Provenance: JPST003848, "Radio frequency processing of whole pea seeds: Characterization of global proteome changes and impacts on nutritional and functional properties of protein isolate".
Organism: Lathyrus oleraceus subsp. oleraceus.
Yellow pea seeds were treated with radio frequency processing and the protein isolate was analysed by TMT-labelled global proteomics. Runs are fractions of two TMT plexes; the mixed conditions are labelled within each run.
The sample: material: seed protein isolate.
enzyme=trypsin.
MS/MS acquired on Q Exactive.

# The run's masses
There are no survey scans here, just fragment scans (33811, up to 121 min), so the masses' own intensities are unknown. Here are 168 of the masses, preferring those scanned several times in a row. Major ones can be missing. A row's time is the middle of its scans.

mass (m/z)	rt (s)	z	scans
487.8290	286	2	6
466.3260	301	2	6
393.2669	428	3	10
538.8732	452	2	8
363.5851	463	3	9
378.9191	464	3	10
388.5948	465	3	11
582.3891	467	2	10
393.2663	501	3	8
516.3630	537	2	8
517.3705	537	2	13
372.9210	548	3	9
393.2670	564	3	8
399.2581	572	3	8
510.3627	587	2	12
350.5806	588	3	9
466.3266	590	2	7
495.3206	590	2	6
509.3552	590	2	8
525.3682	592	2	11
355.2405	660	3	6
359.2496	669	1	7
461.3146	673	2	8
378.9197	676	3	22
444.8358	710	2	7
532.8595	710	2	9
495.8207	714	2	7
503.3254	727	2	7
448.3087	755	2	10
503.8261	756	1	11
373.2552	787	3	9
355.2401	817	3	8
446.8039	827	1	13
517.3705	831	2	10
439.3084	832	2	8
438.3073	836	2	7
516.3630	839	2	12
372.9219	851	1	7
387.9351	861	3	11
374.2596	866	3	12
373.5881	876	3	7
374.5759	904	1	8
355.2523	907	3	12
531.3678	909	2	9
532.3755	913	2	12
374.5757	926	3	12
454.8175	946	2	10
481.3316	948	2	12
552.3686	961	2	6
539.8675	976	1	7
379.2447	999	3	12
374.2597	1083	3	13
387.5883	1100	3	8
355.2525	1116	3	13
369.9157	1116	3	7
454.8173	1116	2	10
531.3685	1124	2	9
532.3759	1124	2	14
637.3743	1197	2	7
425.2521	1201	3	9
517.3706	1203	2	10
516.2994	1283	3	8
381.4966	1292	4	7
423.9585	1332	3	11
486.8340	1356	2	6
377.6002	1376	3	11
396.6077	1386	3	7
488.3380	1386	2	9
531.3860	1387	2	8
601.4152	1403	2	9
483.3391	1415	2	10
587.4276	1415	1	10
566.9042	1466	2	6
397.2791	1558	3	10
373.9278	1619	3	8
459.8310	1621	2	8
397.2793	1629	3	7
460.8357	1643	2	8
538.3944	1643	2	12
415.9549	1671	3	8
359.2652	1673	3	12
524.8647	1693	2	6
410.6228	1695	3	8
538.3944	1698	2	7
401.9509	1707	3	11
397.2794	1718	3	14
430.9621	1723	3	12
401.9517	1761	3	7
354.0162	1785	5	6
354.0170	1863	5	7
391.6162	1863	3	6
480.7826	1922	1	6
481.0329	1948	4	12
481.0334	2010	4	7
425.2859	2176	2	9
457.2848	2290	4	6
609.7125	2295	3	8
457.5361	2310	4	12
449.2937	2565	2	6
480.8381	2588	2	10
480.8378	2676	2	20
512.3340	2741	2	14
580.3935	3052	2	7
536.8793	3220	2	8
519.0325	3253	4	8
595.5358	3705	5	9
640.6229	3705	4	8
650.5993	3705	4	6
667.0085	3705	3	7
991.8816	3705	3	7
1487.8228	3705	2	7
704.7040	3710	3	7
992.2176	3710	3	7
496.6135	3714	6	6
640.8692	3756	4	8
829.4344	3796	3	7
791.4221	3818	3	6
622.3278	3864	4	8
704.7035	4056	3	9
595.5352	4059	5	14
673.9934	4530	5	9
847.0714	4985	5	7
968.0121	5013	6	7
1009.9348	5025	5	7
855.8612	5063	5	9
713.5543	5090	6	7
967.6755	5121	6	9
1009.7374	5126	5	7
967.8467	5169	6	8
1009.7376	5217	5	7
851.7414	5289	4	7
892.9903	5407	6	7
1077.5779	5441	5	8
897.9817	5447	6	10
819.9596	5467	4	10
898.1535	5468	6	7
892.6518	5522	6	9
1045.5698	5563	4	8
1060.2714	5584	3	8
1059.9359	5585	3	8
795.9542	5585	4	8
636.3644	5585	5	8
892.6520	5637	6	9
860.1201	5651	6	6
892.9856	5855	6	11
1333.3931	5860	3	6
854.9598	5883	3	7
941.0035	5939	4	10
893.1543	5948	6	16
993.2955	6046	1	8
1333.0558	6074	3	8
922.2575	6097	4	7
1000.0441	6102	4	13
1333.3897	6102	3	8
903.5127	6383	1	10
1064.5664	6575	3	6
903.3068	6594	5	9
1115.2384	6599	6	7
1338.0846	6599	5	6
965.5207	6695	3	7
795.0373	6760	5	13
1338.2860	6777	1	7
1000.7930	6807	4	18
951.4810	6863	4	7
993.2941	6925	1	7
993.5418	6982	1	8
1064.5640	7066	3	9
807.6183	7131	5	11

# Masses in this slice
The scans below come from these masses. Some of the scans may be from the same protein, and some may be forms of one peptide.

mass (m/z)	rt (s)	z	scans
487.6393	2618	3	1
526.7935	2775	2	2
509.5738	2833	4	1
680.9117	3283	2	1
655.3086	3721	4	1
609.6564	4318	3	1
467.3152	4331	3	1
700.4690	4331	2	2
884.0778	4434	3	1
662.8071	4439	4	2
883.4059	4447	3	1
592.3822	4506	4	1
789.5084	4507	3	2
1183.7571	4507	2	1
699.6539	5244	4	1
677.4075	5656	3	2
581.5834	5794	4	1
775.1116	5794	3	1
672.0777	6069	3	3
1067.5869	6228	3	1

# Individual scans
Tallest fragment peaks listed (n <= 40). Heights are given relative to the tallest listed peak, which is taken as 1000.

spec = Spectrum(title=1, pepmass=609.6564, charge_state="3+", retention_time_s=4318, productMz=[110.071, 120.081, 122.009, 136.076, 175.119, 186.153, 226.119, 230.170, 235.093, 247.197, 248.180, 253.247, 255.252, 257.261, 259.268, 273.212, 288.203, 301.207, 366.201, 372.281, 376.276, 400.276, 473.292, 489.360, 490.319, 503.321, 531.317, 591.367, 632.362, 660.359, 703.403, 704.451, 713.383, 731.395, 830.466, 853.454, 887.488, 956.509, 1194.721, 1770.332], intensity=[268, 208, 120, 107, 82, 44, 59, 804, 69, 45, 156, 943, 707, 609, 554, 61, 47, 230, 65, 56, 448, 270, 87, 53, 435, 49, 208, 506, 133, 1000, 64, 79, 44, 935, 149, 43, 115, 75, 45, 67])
Proposed peptides:
1. [+229.1629]-AVMEAVGSC[+45.9877]LTNK[+229.1629] 0.90
Ion assignments:
mz,ion
376.28,y1+
490.32,y2+
591.37,y3+
704.45,y4+
853.45,y5+
301.21,b1+
400.28,b2+
531.32,b3+
660.36,b4+
731.40,b5+
830.47,b6+
887.49,b7+
473.29,y2-NH3+
713.38,b5-H2O+
956.51,b8-H2O+
273.21,a1+
372.28,a2+
503.32,a3+
632.36,a4+
703.40,a5+
230.17,whole tag

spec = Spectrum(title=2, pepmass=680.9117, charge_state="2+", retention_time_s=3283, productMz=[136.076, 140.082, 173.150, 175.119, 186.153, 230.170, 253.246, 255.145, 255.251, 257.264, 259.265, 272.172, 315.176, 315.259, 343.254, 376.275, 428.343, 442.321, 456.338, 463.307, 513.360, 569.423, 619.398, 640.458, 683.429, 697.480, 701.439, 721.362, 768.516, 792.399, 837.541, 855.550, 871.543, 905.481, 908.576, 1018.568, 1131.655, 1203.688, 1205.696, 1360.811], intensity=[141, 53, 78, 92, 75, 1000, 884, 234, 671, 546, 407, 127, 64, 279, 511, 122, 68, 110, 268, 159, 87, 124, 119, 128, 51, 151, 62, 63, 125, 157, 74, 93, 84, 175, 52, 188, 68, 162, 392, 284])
Proposed peptides:
1. (tmt)-LIIAGASAYPR 0.99
Ion assignments:
mz,ion
175.12,y1+
272.17,y2+
721.36,y7+
792.40,y8+
905.48,y9+
1018.57,y10+
343.25,b1+
456.34,b2+
569.42,b3+
640.46,b4+
697.48,b5+
768.52,b6+
855.55,b7+
255.15,y2-NH3+
837.54,b7-H2O+
908.58,b8-H2O+
315.26,a1+
428.34,a2+
1360.81,parent+
136.08,immonium Y
230.17,whole tag

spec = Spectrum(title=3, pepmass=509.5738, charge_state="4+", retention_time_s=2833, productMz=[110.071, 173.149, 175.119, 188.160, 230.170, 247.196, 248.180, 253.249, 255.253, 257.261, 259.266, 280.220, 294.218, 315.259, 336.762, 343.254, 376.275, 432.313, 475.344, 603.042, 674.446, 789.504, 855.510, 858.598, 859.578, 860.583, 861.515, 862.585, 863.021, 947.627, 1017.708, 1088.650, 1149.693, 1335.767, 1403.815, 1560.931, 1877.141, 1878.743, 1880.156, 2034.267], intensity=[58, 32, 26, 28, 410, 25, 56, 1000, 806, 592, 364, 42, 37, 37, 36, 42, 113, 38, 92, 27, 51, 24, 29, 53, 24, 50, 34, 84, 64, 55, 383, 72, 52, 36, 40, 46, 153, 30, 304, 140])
Proposed peptides:
1. (tmt)-K(tmt)IWSDK(tmt)DVK(tmt) 0.90
Ion assignments:
mz,ion
376.28,y1+
475.34,y2+
947.63,y4+
1149.69,y6+
1335.77,y7+
294.22,b1++
1088.65,b5+
1560.93,b7+
858.60,a3+
230.17,whole tag

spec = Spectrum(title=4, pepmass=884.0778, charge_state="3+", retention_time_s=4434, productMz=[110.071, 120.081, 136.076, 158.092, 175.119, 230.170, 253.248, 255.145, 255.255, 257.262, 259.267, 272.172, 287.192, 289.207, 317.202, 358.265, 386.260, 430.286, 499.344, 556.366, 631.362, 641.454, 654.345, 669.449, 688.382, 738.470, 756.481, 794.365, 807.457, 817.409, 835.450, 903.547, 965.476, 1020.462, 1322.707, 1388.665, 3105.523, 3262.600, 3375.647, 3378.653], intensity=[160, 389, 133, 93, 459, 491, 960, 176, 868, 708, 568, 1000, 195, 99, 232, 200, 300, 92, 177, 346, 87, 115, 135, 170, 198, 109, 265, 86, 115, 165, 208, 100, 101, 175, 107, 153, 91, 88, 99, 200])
Proposed peptides:
1. [+229.1629]-FYNYFLTQLHEMQNHC[+45.9877]ER at M+2 0.60
2. another sequence or form 0.40
Ion assignments:
mz,ion
175.12,y1+
654.35,b3+
817.41,b4+
158.09,y1-NH3+
110.07,immonium H
120.08,immonium F
136.08,immonium Y
230.17,whole tag

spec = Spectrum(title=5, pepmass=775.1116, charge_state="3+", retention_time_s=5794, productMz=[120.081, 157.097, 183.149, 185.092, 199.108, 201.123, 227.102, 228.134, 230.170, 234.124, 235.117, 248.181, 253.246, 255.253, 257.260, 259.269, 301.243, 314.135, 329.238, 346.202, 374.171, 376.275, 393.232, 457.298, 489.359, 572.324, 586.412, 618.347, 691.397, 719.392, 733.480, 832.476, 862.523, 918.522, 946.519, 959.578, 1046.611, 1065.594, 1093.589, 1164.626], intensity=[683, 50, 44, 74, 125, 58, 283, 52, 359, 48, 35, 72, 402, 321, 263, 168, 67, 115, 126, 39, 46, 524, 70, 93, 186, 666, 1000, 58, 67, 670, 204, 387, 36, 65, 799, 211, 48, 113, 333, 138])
Proposed peptides:
1. (tmt)-VQDFLNFAISPEFPLK(tmt) 0.99
Ion assignments:
mz,ion
376.28,y1+
489.36,y2+
586.41,y3+
733.48,y4+
862.52,y5+
959.58,y6+
1046.61,y7+
329.24,b1+
457.30,b2+
572.32,b3+
719.39,b4+
832.48,b5+
946.52,b6+
1093.59,b7+
1164.63,b8+
301.24,a1+
691.40,a4+
918.52,a6+
1065.59,a7+
157.10,internal-SP-CO
185.09,internal-SP
199.11,internal-PE-CO
201.12,internal-IS
227.10,internal-PE
228.13,internal-LN
314.14,internal-SPE
374.17,internal-PEF
120.08,immonium F
230.17,whole tag

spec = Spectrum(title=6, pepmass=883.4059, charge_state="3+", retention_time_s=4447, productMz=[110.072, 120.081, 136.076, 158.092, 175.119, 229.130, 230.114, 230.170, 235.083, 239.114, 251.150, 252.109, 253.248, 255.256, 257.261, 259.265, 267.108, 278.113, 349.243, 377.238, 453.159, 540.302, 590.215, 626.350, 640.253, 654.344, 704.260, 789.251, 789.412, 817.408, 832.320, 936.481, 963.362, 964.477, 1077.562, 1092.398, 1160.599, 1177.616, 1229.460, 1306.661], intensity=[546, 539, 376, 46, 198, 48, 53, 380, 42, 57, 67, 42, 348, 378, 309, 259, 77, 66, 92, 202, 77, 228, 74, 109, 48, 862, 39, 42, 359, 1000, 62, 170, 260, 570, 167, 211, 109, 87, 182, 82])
Proposed peptides:
1. [+229.1629]-FYNYFLTQLHEMQNHC[+45.9877]ER 0.90
Ion assignments:
mz,ion
175.12,y1+
453.16,y3+
590.22,y4+
704.26,y5+
832.32,y6+
963.36,y7+
1092.40,y8+
1229.46,y9+
377.24,b1+
540.30,b2+
654.34,b3+
817.41,b4+
964.48,b5+
1077.56,b6+
1306.66,b8+
158.09,y1-NH3+
1160.60,b7-H2O+
349.24,a1+
626.35,a3+
789.41,a4+
936.48,a5+
230.11,internal-TQ
239.11,internal-HE-CO
251.15,internal-LH
252.11,internal-NH
267.11,internal-HE
278.11,internal-YN
110.07,immonium H
120.08,immonium F
136.08,immonium Y
230.17,whole tag

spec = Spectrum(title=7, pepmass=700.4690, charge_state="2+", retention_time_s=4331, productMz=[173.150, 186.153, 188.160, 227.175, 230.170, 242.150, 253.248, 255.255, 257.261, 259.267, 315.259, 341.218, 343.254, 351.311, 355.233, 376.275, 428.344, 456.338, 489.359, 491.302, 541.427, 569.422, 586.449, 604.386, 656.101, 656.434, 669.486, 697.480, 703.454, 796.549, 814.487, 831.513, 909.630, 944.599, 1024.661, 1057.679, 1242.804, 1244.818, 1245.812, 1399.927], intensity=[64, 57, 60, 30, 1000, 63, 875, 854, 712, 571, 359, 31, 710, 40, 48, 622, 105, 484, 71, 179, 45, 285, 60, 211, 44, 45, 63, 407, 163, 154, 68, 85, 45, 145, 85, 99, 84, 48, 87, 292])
Proposed peptides:
1. (tmt)-LILQVIDK(tmt) 0.99
Ion assignments:
mz,ion
376.28,y1+
491.30,y2+
604.39,y3+
703.45,y4+
831.51,y5+
944.60,y6+
1057.68,y7+
343.25,b1+
456.34,b2+
569.42,b3+
697.48,b4+
796.55,b5+
909.63,b6+
1024.66,b7+
814.49,y5-NH3+
315.26,a1+
428.34,a2+
541.43,a3+
669.49,a4+
1399.93,parent+
227.18,internal-IL
242.15,internal-LQ
341.22,internal-LQV
355.23,internal-ILQ
230.17,whole tag

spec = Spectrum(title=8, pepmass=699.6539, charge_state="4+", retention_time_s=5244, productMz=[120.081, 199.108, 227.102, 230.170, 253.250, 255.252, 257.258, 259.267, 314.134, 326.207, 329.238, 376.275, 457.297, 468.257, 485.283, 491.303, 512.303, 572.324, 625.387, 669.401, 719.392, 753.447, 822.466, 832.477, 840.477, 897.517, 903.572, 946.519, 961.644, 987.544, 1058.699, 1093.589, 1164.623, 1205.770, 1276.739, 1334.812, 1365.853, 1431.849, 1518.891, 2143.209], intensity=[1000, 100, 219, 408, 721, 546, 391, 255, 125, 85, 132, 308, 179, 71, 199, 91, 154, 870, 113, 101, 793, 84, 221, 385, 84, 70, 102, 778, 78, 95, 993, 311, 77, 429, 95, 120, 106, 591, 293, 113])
Relative to scan 5, the neutral mass is about 472.27 Da heavier. Recurring here: that scan's b2+, b3+, b4+, b5+, b6+, b7+, b8+ and y1+. Moved by the same mass: scan 5's y2+ to 961.64 (y4+ here), y3+ to 1058.70 (y5+ here), y4+ to 1205.77 (y6+ here), y5+ to 1334.81 (y7+ here), y6+ to 1431.85 (y8+ here).
Proposed peptides:
1. (tmt)-VQDFLNFAISPEFPLK(tmt)DK(tmt) 0.99
Ion assignments:
mz,ion
376.28,y1+
491.30,y2+
961.64,y4+
1058.70,y5+
1205.77,y6+
1334.81,y7+
1431.85,y8+
1518.89,y9+
329.24,b1+
457.30,b2+
572.32,b3+
719.39,b4+
832.48,b5+
946.52,b6+
1093.59,b7+
1164.62,b8+
199.11,internal-PE-CO
227.10,internal-PE
314.13,internal-SPE
120.08,immonium F
230.17,whole tag

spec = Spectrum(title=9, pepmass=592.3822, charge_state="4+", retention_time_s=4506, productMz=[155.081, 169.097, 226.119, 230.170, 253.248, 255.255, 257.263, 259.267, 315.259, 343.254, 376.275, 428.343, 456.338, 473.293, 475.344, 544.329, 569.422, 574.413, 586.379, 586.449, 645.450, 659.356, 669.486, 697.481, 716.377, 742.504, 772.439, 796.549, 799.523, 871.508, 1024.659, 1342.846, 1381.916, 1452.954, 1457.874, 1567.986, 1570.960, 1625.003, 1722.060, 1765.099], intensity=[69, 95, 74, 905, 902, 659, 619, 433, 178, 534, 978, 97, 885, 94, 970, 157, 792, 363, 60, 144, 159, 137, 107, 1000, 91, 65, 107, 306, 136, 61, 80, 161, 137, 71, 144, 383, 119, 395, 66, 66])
Compared with scan 7, the neutral mass is about 966.58 Da heavier. The peaks in common include scan 7's b1+, b2+, b3+, b4+, b5+, b7+ and y1+. Moved by the same mass: scan 7's y2+ to 1457.87 (y10+ here), y3+ to 1570.96 (y11+ here).
Proposed peptides:
1. (tmt)-LILQVIDK(tmt)ADGPAVVK(tmt) 0.99
Ion assignments:
mz,ion
376.28,y1+
475.34,y2+
574.41,y3+
645.45,y4+
742.50,y5+
799.52,y6+
1342.85,y9+
1457.87,y10+
1570.96,y11+
343.25,b1+
456.34,b2+
569.42,b3+
697.48,b4+
796.55,b5+
1024.66,b7+
1381.92,b8+
1452.95,b9+
1567.99,b10+
1625.00,b11+
1722.06,b12+
315.26,a1+
428.34,a2+
669.49,a4+
155.08,internal-GP
169.10,internal-PA
226.12,internal-GPA
473.29,internal-DK(tmt)
544.33,internal-DK(tmt)A
586.38,internal-IDK(tmt)
659.36,internal-DK(tmt)AD
230.17,whole tag

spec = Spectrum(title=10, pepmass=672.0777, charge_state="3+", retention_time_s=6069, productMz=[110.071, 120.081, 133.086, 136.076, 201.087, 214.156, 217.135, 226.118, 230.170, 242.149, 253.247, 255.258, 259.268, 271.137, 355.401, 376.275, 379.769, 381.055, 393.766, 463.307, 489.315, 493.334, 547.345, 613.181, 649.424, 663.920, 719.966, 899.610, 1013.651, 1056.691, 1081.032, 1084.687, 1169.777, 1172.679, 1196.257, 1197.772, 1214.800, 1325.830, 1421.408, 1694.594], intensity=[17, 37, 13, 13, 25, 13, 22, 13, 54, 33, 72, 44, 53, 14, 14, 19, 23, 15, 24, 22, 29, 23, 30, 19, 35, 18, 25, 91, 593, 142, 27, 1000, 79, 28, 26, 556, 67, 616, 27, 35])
Proposed peptides:
1. (tmt)-K(tmt)GAALNAIQIAEMLL 0.98
Ion assignments:
mz,ion
393.77,b4++
899.61,b5+
1013.65,b6+
1084.69,b7+
1197.77,b8+
1325.83,b9+
719.97,b10++
1056.69,a7+
1169.78,a8+
201.09,internal-AE
214.16,internal-IQ-CO
242.15,internal-IQ
230.17,whole tag

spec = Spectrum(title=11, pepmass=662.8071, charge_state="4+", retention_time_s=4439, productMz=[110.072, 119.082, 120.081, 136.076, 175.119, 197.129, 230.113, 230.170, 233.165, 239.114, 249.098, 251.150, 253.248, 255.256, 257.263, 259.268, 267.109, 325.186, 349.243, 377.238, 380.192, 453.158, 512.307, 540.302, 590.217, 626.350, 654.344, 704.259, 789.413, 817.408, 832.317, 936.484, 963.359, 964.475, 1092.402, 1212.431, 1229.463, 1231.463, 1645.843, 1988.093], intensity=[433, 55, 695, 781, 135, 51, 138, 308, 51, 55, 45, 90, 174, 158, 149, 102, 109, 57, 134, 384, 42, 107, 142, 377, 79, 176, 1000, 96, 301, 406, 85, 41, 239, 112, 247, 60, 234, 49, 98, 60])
Same neutral mass as scan 6, at another charge and at about the same time. The peaks in common include scan 6's y1+, y3+, y4+, y5+, y6+, y7+, y8+ and y9+.
Proposed peptides:
1. [+229.1629]-FYNYFLTQLHEMQNHC[+45.9877]ER 0.90
Ion assignments:
mz,ion
175.12,y1+
453.16,y3+
590.22,y4+
704.26,y5+
832.32,y6+
963.36,y7+
1092.40,y8+
1229.46,y9+
377.24,b1+
540.30,b2+
654.34,b3+
817.41,b4+
964.48,b5+
1212.43,y9-NH3+
349.24,a1+
512.31,a2+
626.35,a3+
789.41,a4+
936.48,a5+
230.11,internal-TQ
239.11,internal-HE-CO
249.10,internal-HE-H2O
251.15,internal-LH
267.11,internal-HE
380.19,internal-LHE
110.07,immonium H
120.08,immonium F
136.08,immonium Y
230.17,whole tag

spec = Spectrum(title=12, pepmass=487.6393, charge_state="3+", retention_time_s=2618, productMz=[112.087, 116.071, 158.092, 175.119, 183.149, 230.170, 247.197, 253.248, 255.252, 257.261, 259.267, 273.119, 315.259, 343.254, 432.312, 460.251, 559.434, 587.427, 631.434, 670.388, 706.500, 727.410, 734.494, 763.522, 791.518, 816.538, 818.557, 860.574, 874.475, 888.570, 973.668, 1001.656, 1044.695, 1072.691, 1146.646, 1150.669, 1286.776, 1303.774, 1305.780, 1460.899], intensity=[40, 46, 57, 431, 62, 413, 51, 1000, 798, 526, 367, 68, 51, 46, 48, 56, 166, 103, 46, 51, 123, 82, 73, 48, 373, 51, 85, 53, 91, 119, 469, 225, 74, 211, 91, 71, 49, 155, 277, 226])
Proposed peptides:
1. (tmt)-K(tmt)FGPIAVDR 0.99
Ion assignments:
mz,ion
175.12,y1+
460.25,y4+
670.39,y6+
727.41,y7+
874.48,y8+
587.43,b1+
734.49,b2+
791.52,b3+
888.57,b4+
1001.66,b5+
1072.69,b6+
1286.78,b8+
158.09,y1-NH3+
273.12,y2-NH3+
559.43,a1+
706.50,a2+
763.52,a3+
860.57,a4+
1044.70,a6+
1460.90,parent+
112.09,immonium R-NH3
230.17,whole tag

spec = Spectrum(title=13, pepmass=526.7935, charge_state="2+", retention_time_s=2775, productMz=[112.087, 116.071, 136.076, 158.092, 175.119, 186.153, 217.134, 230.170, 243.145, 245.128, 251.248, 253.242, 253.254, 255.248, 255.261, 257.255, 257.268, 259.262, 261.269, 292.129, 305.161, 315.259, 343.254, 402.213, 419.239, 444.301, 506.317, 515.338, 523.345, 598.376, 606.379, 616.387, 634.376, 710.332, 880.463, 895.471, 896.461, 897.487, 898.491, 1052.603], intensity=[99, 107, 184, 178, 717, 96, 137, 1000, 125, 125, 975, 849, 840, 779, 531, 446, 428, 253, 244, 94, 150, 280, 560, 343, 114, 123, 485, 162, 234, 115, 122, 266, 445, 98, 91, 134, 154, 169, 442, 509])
Proposed peptides:
1. [+229.1629]-ITATC[+45.9877]IR 0.90
Ion assignments:
mz,ion
175.12,y1+
710.33,y6+
343.25,b1+
444.30,b2+
515.34,b3+
616.39,b4+
158.09,y1-NH3+
598.38,b4-H2O+
315.26,a1+
112.09,immonium R-NH3
230.17,whole tag

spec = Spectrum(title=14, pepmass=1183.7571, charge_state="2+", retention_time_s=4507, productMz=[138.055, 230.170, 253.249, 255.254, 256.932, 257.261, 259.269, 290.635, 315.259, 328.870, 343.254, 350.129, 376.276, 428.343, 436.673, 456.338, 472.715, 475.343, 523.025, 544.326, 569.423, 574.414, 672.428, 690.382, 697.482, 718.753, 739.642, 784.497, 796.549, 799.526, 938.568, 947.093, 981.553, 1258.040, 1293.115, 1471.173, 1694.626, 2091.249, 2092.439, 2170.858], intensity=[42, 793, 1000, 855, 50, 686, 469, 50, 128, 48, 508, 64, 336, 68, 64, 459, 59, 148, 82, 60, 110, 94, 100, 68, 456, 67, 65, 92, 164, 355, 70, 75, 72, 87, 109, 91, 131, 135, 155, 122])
Same neutral mass as scan 9, at another charge and at about the same time. Shared peaks include that scan's b2+, b3+, b4+, b5+, y1+, y2+, y3+ and y6+.
Proposed peptides:
1. (tmt)-LILQVIDK(tmt)ADGPAVVK(tmt) 0.99
Ion assignments:
mz,ion
376.28,y1+
475.34,y2+
574.41,y3+
799.53,y6+
343.25,b1+
456.34,b2+
569.42,b3+
697.48,b4+
796.55,b5+
784.50,b10++
315.26,a1+
428.34,a2+
544.33,internal-DK(tmt)A
230.17,whole tag

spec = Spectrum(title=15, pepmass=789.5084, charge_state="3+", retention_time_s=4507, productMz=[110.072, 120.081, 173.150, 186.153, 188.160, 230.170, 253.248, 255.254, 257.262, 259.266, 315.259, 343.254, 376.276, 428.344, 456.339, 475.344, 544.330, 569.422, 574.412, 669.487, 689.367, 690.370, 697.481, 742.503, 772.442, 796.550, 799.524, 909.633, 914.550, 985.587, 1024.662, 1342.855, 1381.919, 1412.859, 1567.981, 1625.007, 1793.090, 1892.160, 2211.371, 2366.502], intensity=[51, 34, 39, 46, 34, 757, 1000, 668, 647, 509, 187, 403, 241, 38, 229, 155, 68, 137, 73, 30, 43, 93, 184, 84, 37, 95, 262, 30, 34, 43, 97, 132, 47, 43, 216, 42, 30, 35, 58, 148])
Same neutral mass as scan 9, at another charge and at about the same time. Recurring here: that scan's b10+, b11+, y1+, y2+, y3+, y5+, y6+ and y9+.
Proposed peptides:
1. (tmt)-LILQVIDK(tmt)ADGPAVVK(tmt) 0.99
Ion assignments:
mz,ion
376.28,y1+
475.34,y2+
574.41,y3+
742.50,y5+
799.52,y6+
914.55,y7+
985.59,y8+
1342.86,y9+
343.25,b1+
456.34,b2+
569.42,b3+
697.48,b4+
796.55,b5+
909.63,b6+
1024.66,b7+
1381.92,b8+
1567.98,b10+
1625.01,b11+
1793.09,b13+
1892.16,b14+
315.26,a1+
428.34,a2+
669.49,a4+
2366.50,parent+
544.33,internal-DK(tmt)A
230.17,whole tag

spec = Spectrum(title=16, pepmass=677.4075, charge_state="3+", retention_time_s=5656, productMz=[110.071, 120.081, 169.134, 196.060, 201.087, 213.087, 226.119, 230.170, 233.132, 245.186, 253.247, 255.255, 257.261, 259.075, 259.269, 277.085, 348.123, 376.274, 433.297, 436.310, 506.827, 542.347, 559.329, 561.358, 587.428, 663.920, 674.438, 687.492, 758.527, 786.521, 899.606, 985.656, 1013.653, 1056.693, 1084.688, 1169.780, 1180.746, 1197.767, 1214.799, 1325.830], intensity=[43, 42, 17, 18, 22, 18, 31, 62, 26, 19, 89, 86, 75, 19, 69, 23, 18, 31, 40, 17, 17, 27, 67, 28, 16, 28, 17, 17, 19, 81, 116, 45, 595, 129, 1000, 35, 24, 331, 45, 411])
Against scan 10, the neutral mass is about 15.99 Da heavier. Shared peaks include that scan's b5+, b6+, b7+, b8+ and b9+.
Proposed peptides:
1. (tmt)-K(tmt)GAALNAIQIAEM(ox)LL 0.99
Ion assignments:
mz,ion
245.19,y2+
587.43,b1+
786.52,b4+
899.61,b5+
1013.65,b6+
1084.69,b7+
1197.77,b8+
1325.83,b9+
1180.75,b8-NH3+
687.49,a3+
758.53,a4+
985.66,a6+
1056.69,a7+
1169.78,a8+
201.09,internal-AE
259.08,internal-EM(ox)-H2O
277.09,internal-EM(ox)
348.12,internal-AEM(ox)
230.17,whole tag

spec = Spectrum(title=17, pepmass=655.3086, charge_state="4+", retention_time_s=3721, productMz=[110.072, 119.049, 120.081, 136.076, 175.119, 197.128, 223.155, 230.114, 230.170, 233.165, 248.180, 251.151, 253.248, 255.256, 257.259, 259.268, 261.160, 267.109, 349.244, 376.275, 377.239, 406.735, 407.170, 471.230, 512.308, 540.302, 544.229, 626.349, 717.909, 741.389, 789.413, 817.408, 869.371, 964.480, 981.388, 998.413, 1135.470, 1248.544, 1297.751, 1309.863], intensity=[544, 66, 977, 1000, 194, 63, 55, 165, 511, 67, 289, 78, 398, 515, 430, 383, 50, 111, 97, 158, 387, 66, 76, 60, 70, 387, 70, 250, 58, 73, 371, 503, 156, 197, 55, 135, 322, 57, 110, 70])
Against scan 6, this peptide measures about 29.99 Da lighter. Recurring here: scan 6's b1+, b2+, b4+, b5+ and y1+.
Proposed peptides:
1. [+229.1629]-FYNYFLTQLHEM[+15.9949]QNHCER 0.85
2. another sequence or form 0.15
Ion assignments:
mz,ion
175.12,y1+
407.17,y3+
544.23,y4+
377.24,b1+
540.30,b2+
817.41,b4+
964.48,b5+
869.37,y7-CH4SO+
998.41,y8-CH4SO+
1135.47,y9-CH4SO+
349.24,a1+
512.31,a2+
626.35,a3+
789.41,a4+
223.16,internal-LH-CO
230.11,internal-TQ
233.17,internal-FL-CO
251.15,internal-LH
261.16,internal-FL
267.11,internal-HE
110.07,immonium H
120.08,immonium F
136.08,immonium Y
230.17,whole tag

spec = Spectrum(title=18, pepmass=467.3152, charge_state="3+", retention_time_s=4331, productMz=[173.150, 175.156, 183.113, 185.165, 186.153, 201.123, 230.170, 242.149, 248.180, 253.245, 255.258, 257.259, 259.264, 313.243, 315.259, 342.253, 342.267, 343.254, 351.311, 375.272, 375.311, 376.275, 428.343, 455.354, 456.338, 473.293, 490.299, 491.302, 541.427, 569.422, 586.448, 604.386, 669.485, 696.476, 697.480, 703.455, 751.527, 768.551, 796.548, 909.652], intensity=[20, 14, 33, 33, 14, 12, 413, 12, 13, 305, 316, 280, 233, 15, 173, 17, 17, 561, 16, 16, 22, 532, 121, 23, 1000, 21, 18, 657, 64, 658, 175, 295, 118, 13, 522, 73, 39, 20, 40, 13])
The same neutral mass as scan 7, at another charge and at about the same time. The peaks in common include scan 7's b2+, b3+, b4+, b5+, y1+, y2+, y3+ and y4+.
Proposed peptides:
1. (tmt)-LILQVIDK(tmt) 0.99
Ion assignments:
mz,ion
376.28,y1+
491.30,y2+
604.39,y3+
703.46,y4+
343.25,b1+
456.34,b2+
569.42,b3+
697.48,b4+
796.55,b5+
473.29,y2-H2O+
315.26,a1+
428.34,a2+
541.43,a3+
669.49,a4+
768.55,a5+
242.15,internal-LQ
230.17,whole tag

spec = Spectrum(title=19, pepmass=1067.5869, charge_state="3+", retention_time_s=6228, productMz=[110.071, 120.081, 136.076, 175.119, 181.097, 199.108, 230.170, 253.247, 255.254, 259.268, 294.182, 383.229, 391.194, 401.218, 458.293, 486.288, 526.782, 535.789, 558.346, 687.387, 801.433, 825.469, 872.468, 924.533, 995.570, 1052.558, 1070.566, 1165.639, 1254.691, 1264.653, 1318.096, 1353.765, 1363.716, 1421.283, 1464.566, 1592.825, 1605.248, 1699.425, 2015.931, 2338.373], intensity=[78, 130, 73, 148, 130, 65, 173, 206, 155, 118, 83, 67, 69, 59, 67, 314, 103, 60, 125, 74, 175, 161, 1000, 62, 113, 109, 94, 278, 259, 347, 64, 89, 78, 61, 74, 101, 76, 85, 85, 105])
Proposed peptides:
1. (tmt)-SLQENAPTLAVVGVTGAVGQEFLSVLSER 0.90
Ion assignments:
mz,ion
175.12,y1+
391.19,y3+
1264.65,y11+
1363.72,y12+
1592.83,y15+
558.35,b3+
687.39,b4+
801.43,b5+
872.47,b6+
1070.57,b8+
1254.69,b10+
1353.77,b11+
1052.56,b8-H2O+
1165.64,b9-H2O+
181.10,internal-PT-H2O
199.11,internal-PT
383.23,internal-APTL
120.08,immonium F
230.17,whole tag

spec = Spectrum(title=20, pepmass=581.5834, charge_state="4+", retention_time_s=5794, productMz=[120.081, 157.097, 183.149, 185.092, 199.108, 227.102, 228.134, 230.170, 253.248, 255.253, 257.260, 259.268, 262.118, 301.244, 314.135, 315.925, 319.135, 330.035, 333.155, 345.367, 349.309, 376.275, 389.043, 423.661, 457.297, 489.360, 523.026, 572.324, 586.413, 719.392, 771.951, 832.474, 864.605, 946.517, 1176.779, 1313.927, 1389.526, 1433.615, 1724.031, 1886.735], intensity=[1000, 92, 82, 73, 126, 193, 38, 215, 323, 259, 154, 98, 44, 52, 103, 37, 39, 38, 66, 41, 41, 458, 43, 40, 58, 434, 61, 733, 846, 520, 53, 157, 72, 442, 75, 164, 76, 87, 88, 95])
The same neutral mass as scan 5, in a different charge state and at about the same time. Recurring here: that scan's b2+, b3+, b4+, b5+, b6+, y1+, y2+ and y3+.
Proposed peptides:
1. (tmt)-VQDFLNFAISPEFPLK(tmt) 0.99
Ion assignments:
mz,ion
376.28,y1+
489.36,y2+
586.41,y3+
457.30,b2+
572.32,b3+
719.39,b4+
832.47,b5+
946.52,b6+
301.24,a1+
157.10,internal-SP-CO
185.09,internal-SP
199.11,internal-PE-CO
227.10,internal-PE
228.13,internal-LN
262.12,internal-NF
314.14,internal-SPE
333.16,internal-NFA
120.08,immonium F
230.17,whole tag

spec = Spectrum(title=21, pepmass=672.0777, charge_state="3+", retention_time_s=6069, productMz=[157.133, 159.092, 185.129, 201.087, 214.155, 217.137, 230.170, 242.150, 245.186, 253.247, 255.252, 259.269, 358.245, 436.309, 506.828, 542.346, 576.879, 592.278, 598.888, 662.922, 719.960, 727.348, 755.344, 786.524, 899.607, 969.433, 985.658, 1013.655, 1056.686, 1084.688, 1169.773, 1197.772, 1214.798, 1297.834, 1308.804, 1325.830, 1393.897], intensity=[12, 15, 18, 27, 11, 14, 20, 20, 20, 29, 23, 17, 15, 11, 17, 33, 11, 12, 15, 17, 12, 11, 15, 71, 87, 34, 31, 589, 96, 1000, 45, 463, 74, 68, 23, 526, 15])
The same precursor as scan 10 and at about the same time. Recurring here: scan 10's b5+, b6+, b7+, b8+, b9+ and b10++.
Proposed peptides:
1. (tmt)-K(tmt)GAALNAIQIAEMLL 0.99
Ion assignments:
mz,ion
245.19,y2+
358.25,b3++
786.52,b4+
899.61,b5+
1013.66,b6+
1084.69,b7+
1197.77,b8+
1325.83,b9+
719.96,b10++
1308.80,b9-NH3+
985.66,a6+
1056.69,a7+
1169.77,a8+
1297.83,a9+
157.13,internal-AL-CO
185.13,internal-AL
201.09,internal-AE
214.16,internal-IQ-CO
242.15,internal-IQ
230.17,whole tag

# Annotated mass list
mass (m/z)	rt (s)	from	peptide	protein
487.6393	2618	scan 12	(tmt)-K(tmt)FGPIAVDR	aspartate-semialdehyde dehydrogenase (A0A9D4VFF3)
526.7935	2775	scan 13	[+229.1629]-ITATC[+45.9877]IR	aspartate-semialdehyde dehydrogenase (A0A9D4VFF3)
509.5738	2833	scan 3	(tmt)-K(tmt)IWSDK(tmt)DVK(tmt)	aspartate-semialdehyde dehydrogenase (A0A9D4VFF3)
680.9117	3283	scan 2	(tmt)-LIIAGASAYPR	Serine hydroxymethyltransferase (A0A9D5H0J0)
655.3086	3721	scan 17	[+229.1629]-FYNYFLTQLHEM[+15.9949]QNHCER	Bet v I/Major latex protein domain-containing protein (A0A9D5AQL9)
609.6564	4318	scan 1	[+229.1629]-AVMEAVGSC[+45.9877]LTNK[+229.1629]	Serine hydroxymethyltransferase (A0A9D5H0J0)
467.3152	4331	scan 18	(tmt)-LILQVIDK(tmt)	Bet v I/Major latex protein domain-containing protein (A0A9D5AQL9)
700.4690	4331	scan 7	(tmt)-LILQVIDK(tmt)	Bet v I/Major latex protein domain-containing protein (A0A9D5AQL9)
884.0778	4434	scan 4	[+229.1629]-FYNYFLTQLHEMQNHC[+45.9877]ER at M+2 (uncertain)	Bet v I/Major latex protein domain-containing protein (A0A9D5AQL9), if the peptide is right
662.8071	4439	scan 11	[+229.1629]-FYNYFLTQLHEMQNHC[+45.9877]ER	Bet v I/Major latex protein domain-containing protein (A0A9D5AQL9)
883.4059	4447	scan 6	[+229.1629]-FYNYFLTQLHEMQNHC[+45.9877]ER	Bet v I/Major latex protein domain-containing protein (A0A9D5AQL9)
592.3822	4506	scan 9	(tmt)-LILQVIDK(tmt)ADGPAVVK(tmt)	Bet v I/Major latex protein domain-containing protein (A0A9D5AQL9)
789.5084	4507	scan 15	(tmt)-LILQVIDK(tmt)ADGPAVVK(tmt)	Bet v I/Major latex protein domain-containing protein (A0A9D5AQL9)
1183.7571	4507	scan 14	(tmt)-LILQVIDK(tmt)ADGPAVVK(tmt)	Bet v I/Major latex protein domain-containing protein (A0A9D5AQL9)
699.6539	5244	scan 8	(tmt)-VQDFLNFAISPEFPLK(tmt)DK(tmt)	Serine hydroxymethyltransferase (A0A9D5H0J0)
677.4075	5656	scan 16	(tmt)-K(tmt)GAALNAIQIAEM(ox)LL	aspartate-semialdehyde dehydrogenase (A0A9D4VFF3)
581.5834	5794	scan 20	(tmt)-VQDFLNFAISPEFPLK(tmt)	Serine hydroxymethyltransferase (A0A9D5H0J0)
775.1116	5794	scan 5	(tmt)-VQDFLNFAISPEFPLK(tmt)	Serine hydroxymethyltransferase (A0A9D5H0J0)
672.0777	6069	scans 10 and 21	(tmt)-K(tmt)GAALNAIQIAEMLL	aspartate-semialdehyde dehydrogenase (A0A9D4VFF3)
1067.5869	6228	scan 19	(tmt)-SLQENAPTLAVVGVTGAVGQEFLSVLSER	aspartate-semialdehyde dehydrogenase (A0A9D4VFF3)

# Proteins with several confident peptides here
- Scans 1, 2, 5, 8 and 20: 4 peptides of Serine hydroxymethyltransferase (KIW84_015154, A0A9D5H0J0). These scans cover residues 106-118, 243-253 and 481-498 of its 518 residues.
- Scans 3, 10, 12, 13, 16, 19 and 21: 5 peptides of aspartate-semialdehyde dehydrogenase (KIW84_070154, A0A9D4VFF3). These scans cover residues 35-63, 117-125, 263-278 and 363-377 of its 377 residues.
- Scans 6, 7, 9, 11, 14, 15, 17 and 18: 3 peptides of Bet v I/Major latex protein domain-containing protein (KIW84_044613, A0A9D5AQL9). These scans cover residues 52-69 and 133-148 of its 190 residues. Scan 4 may belong here too.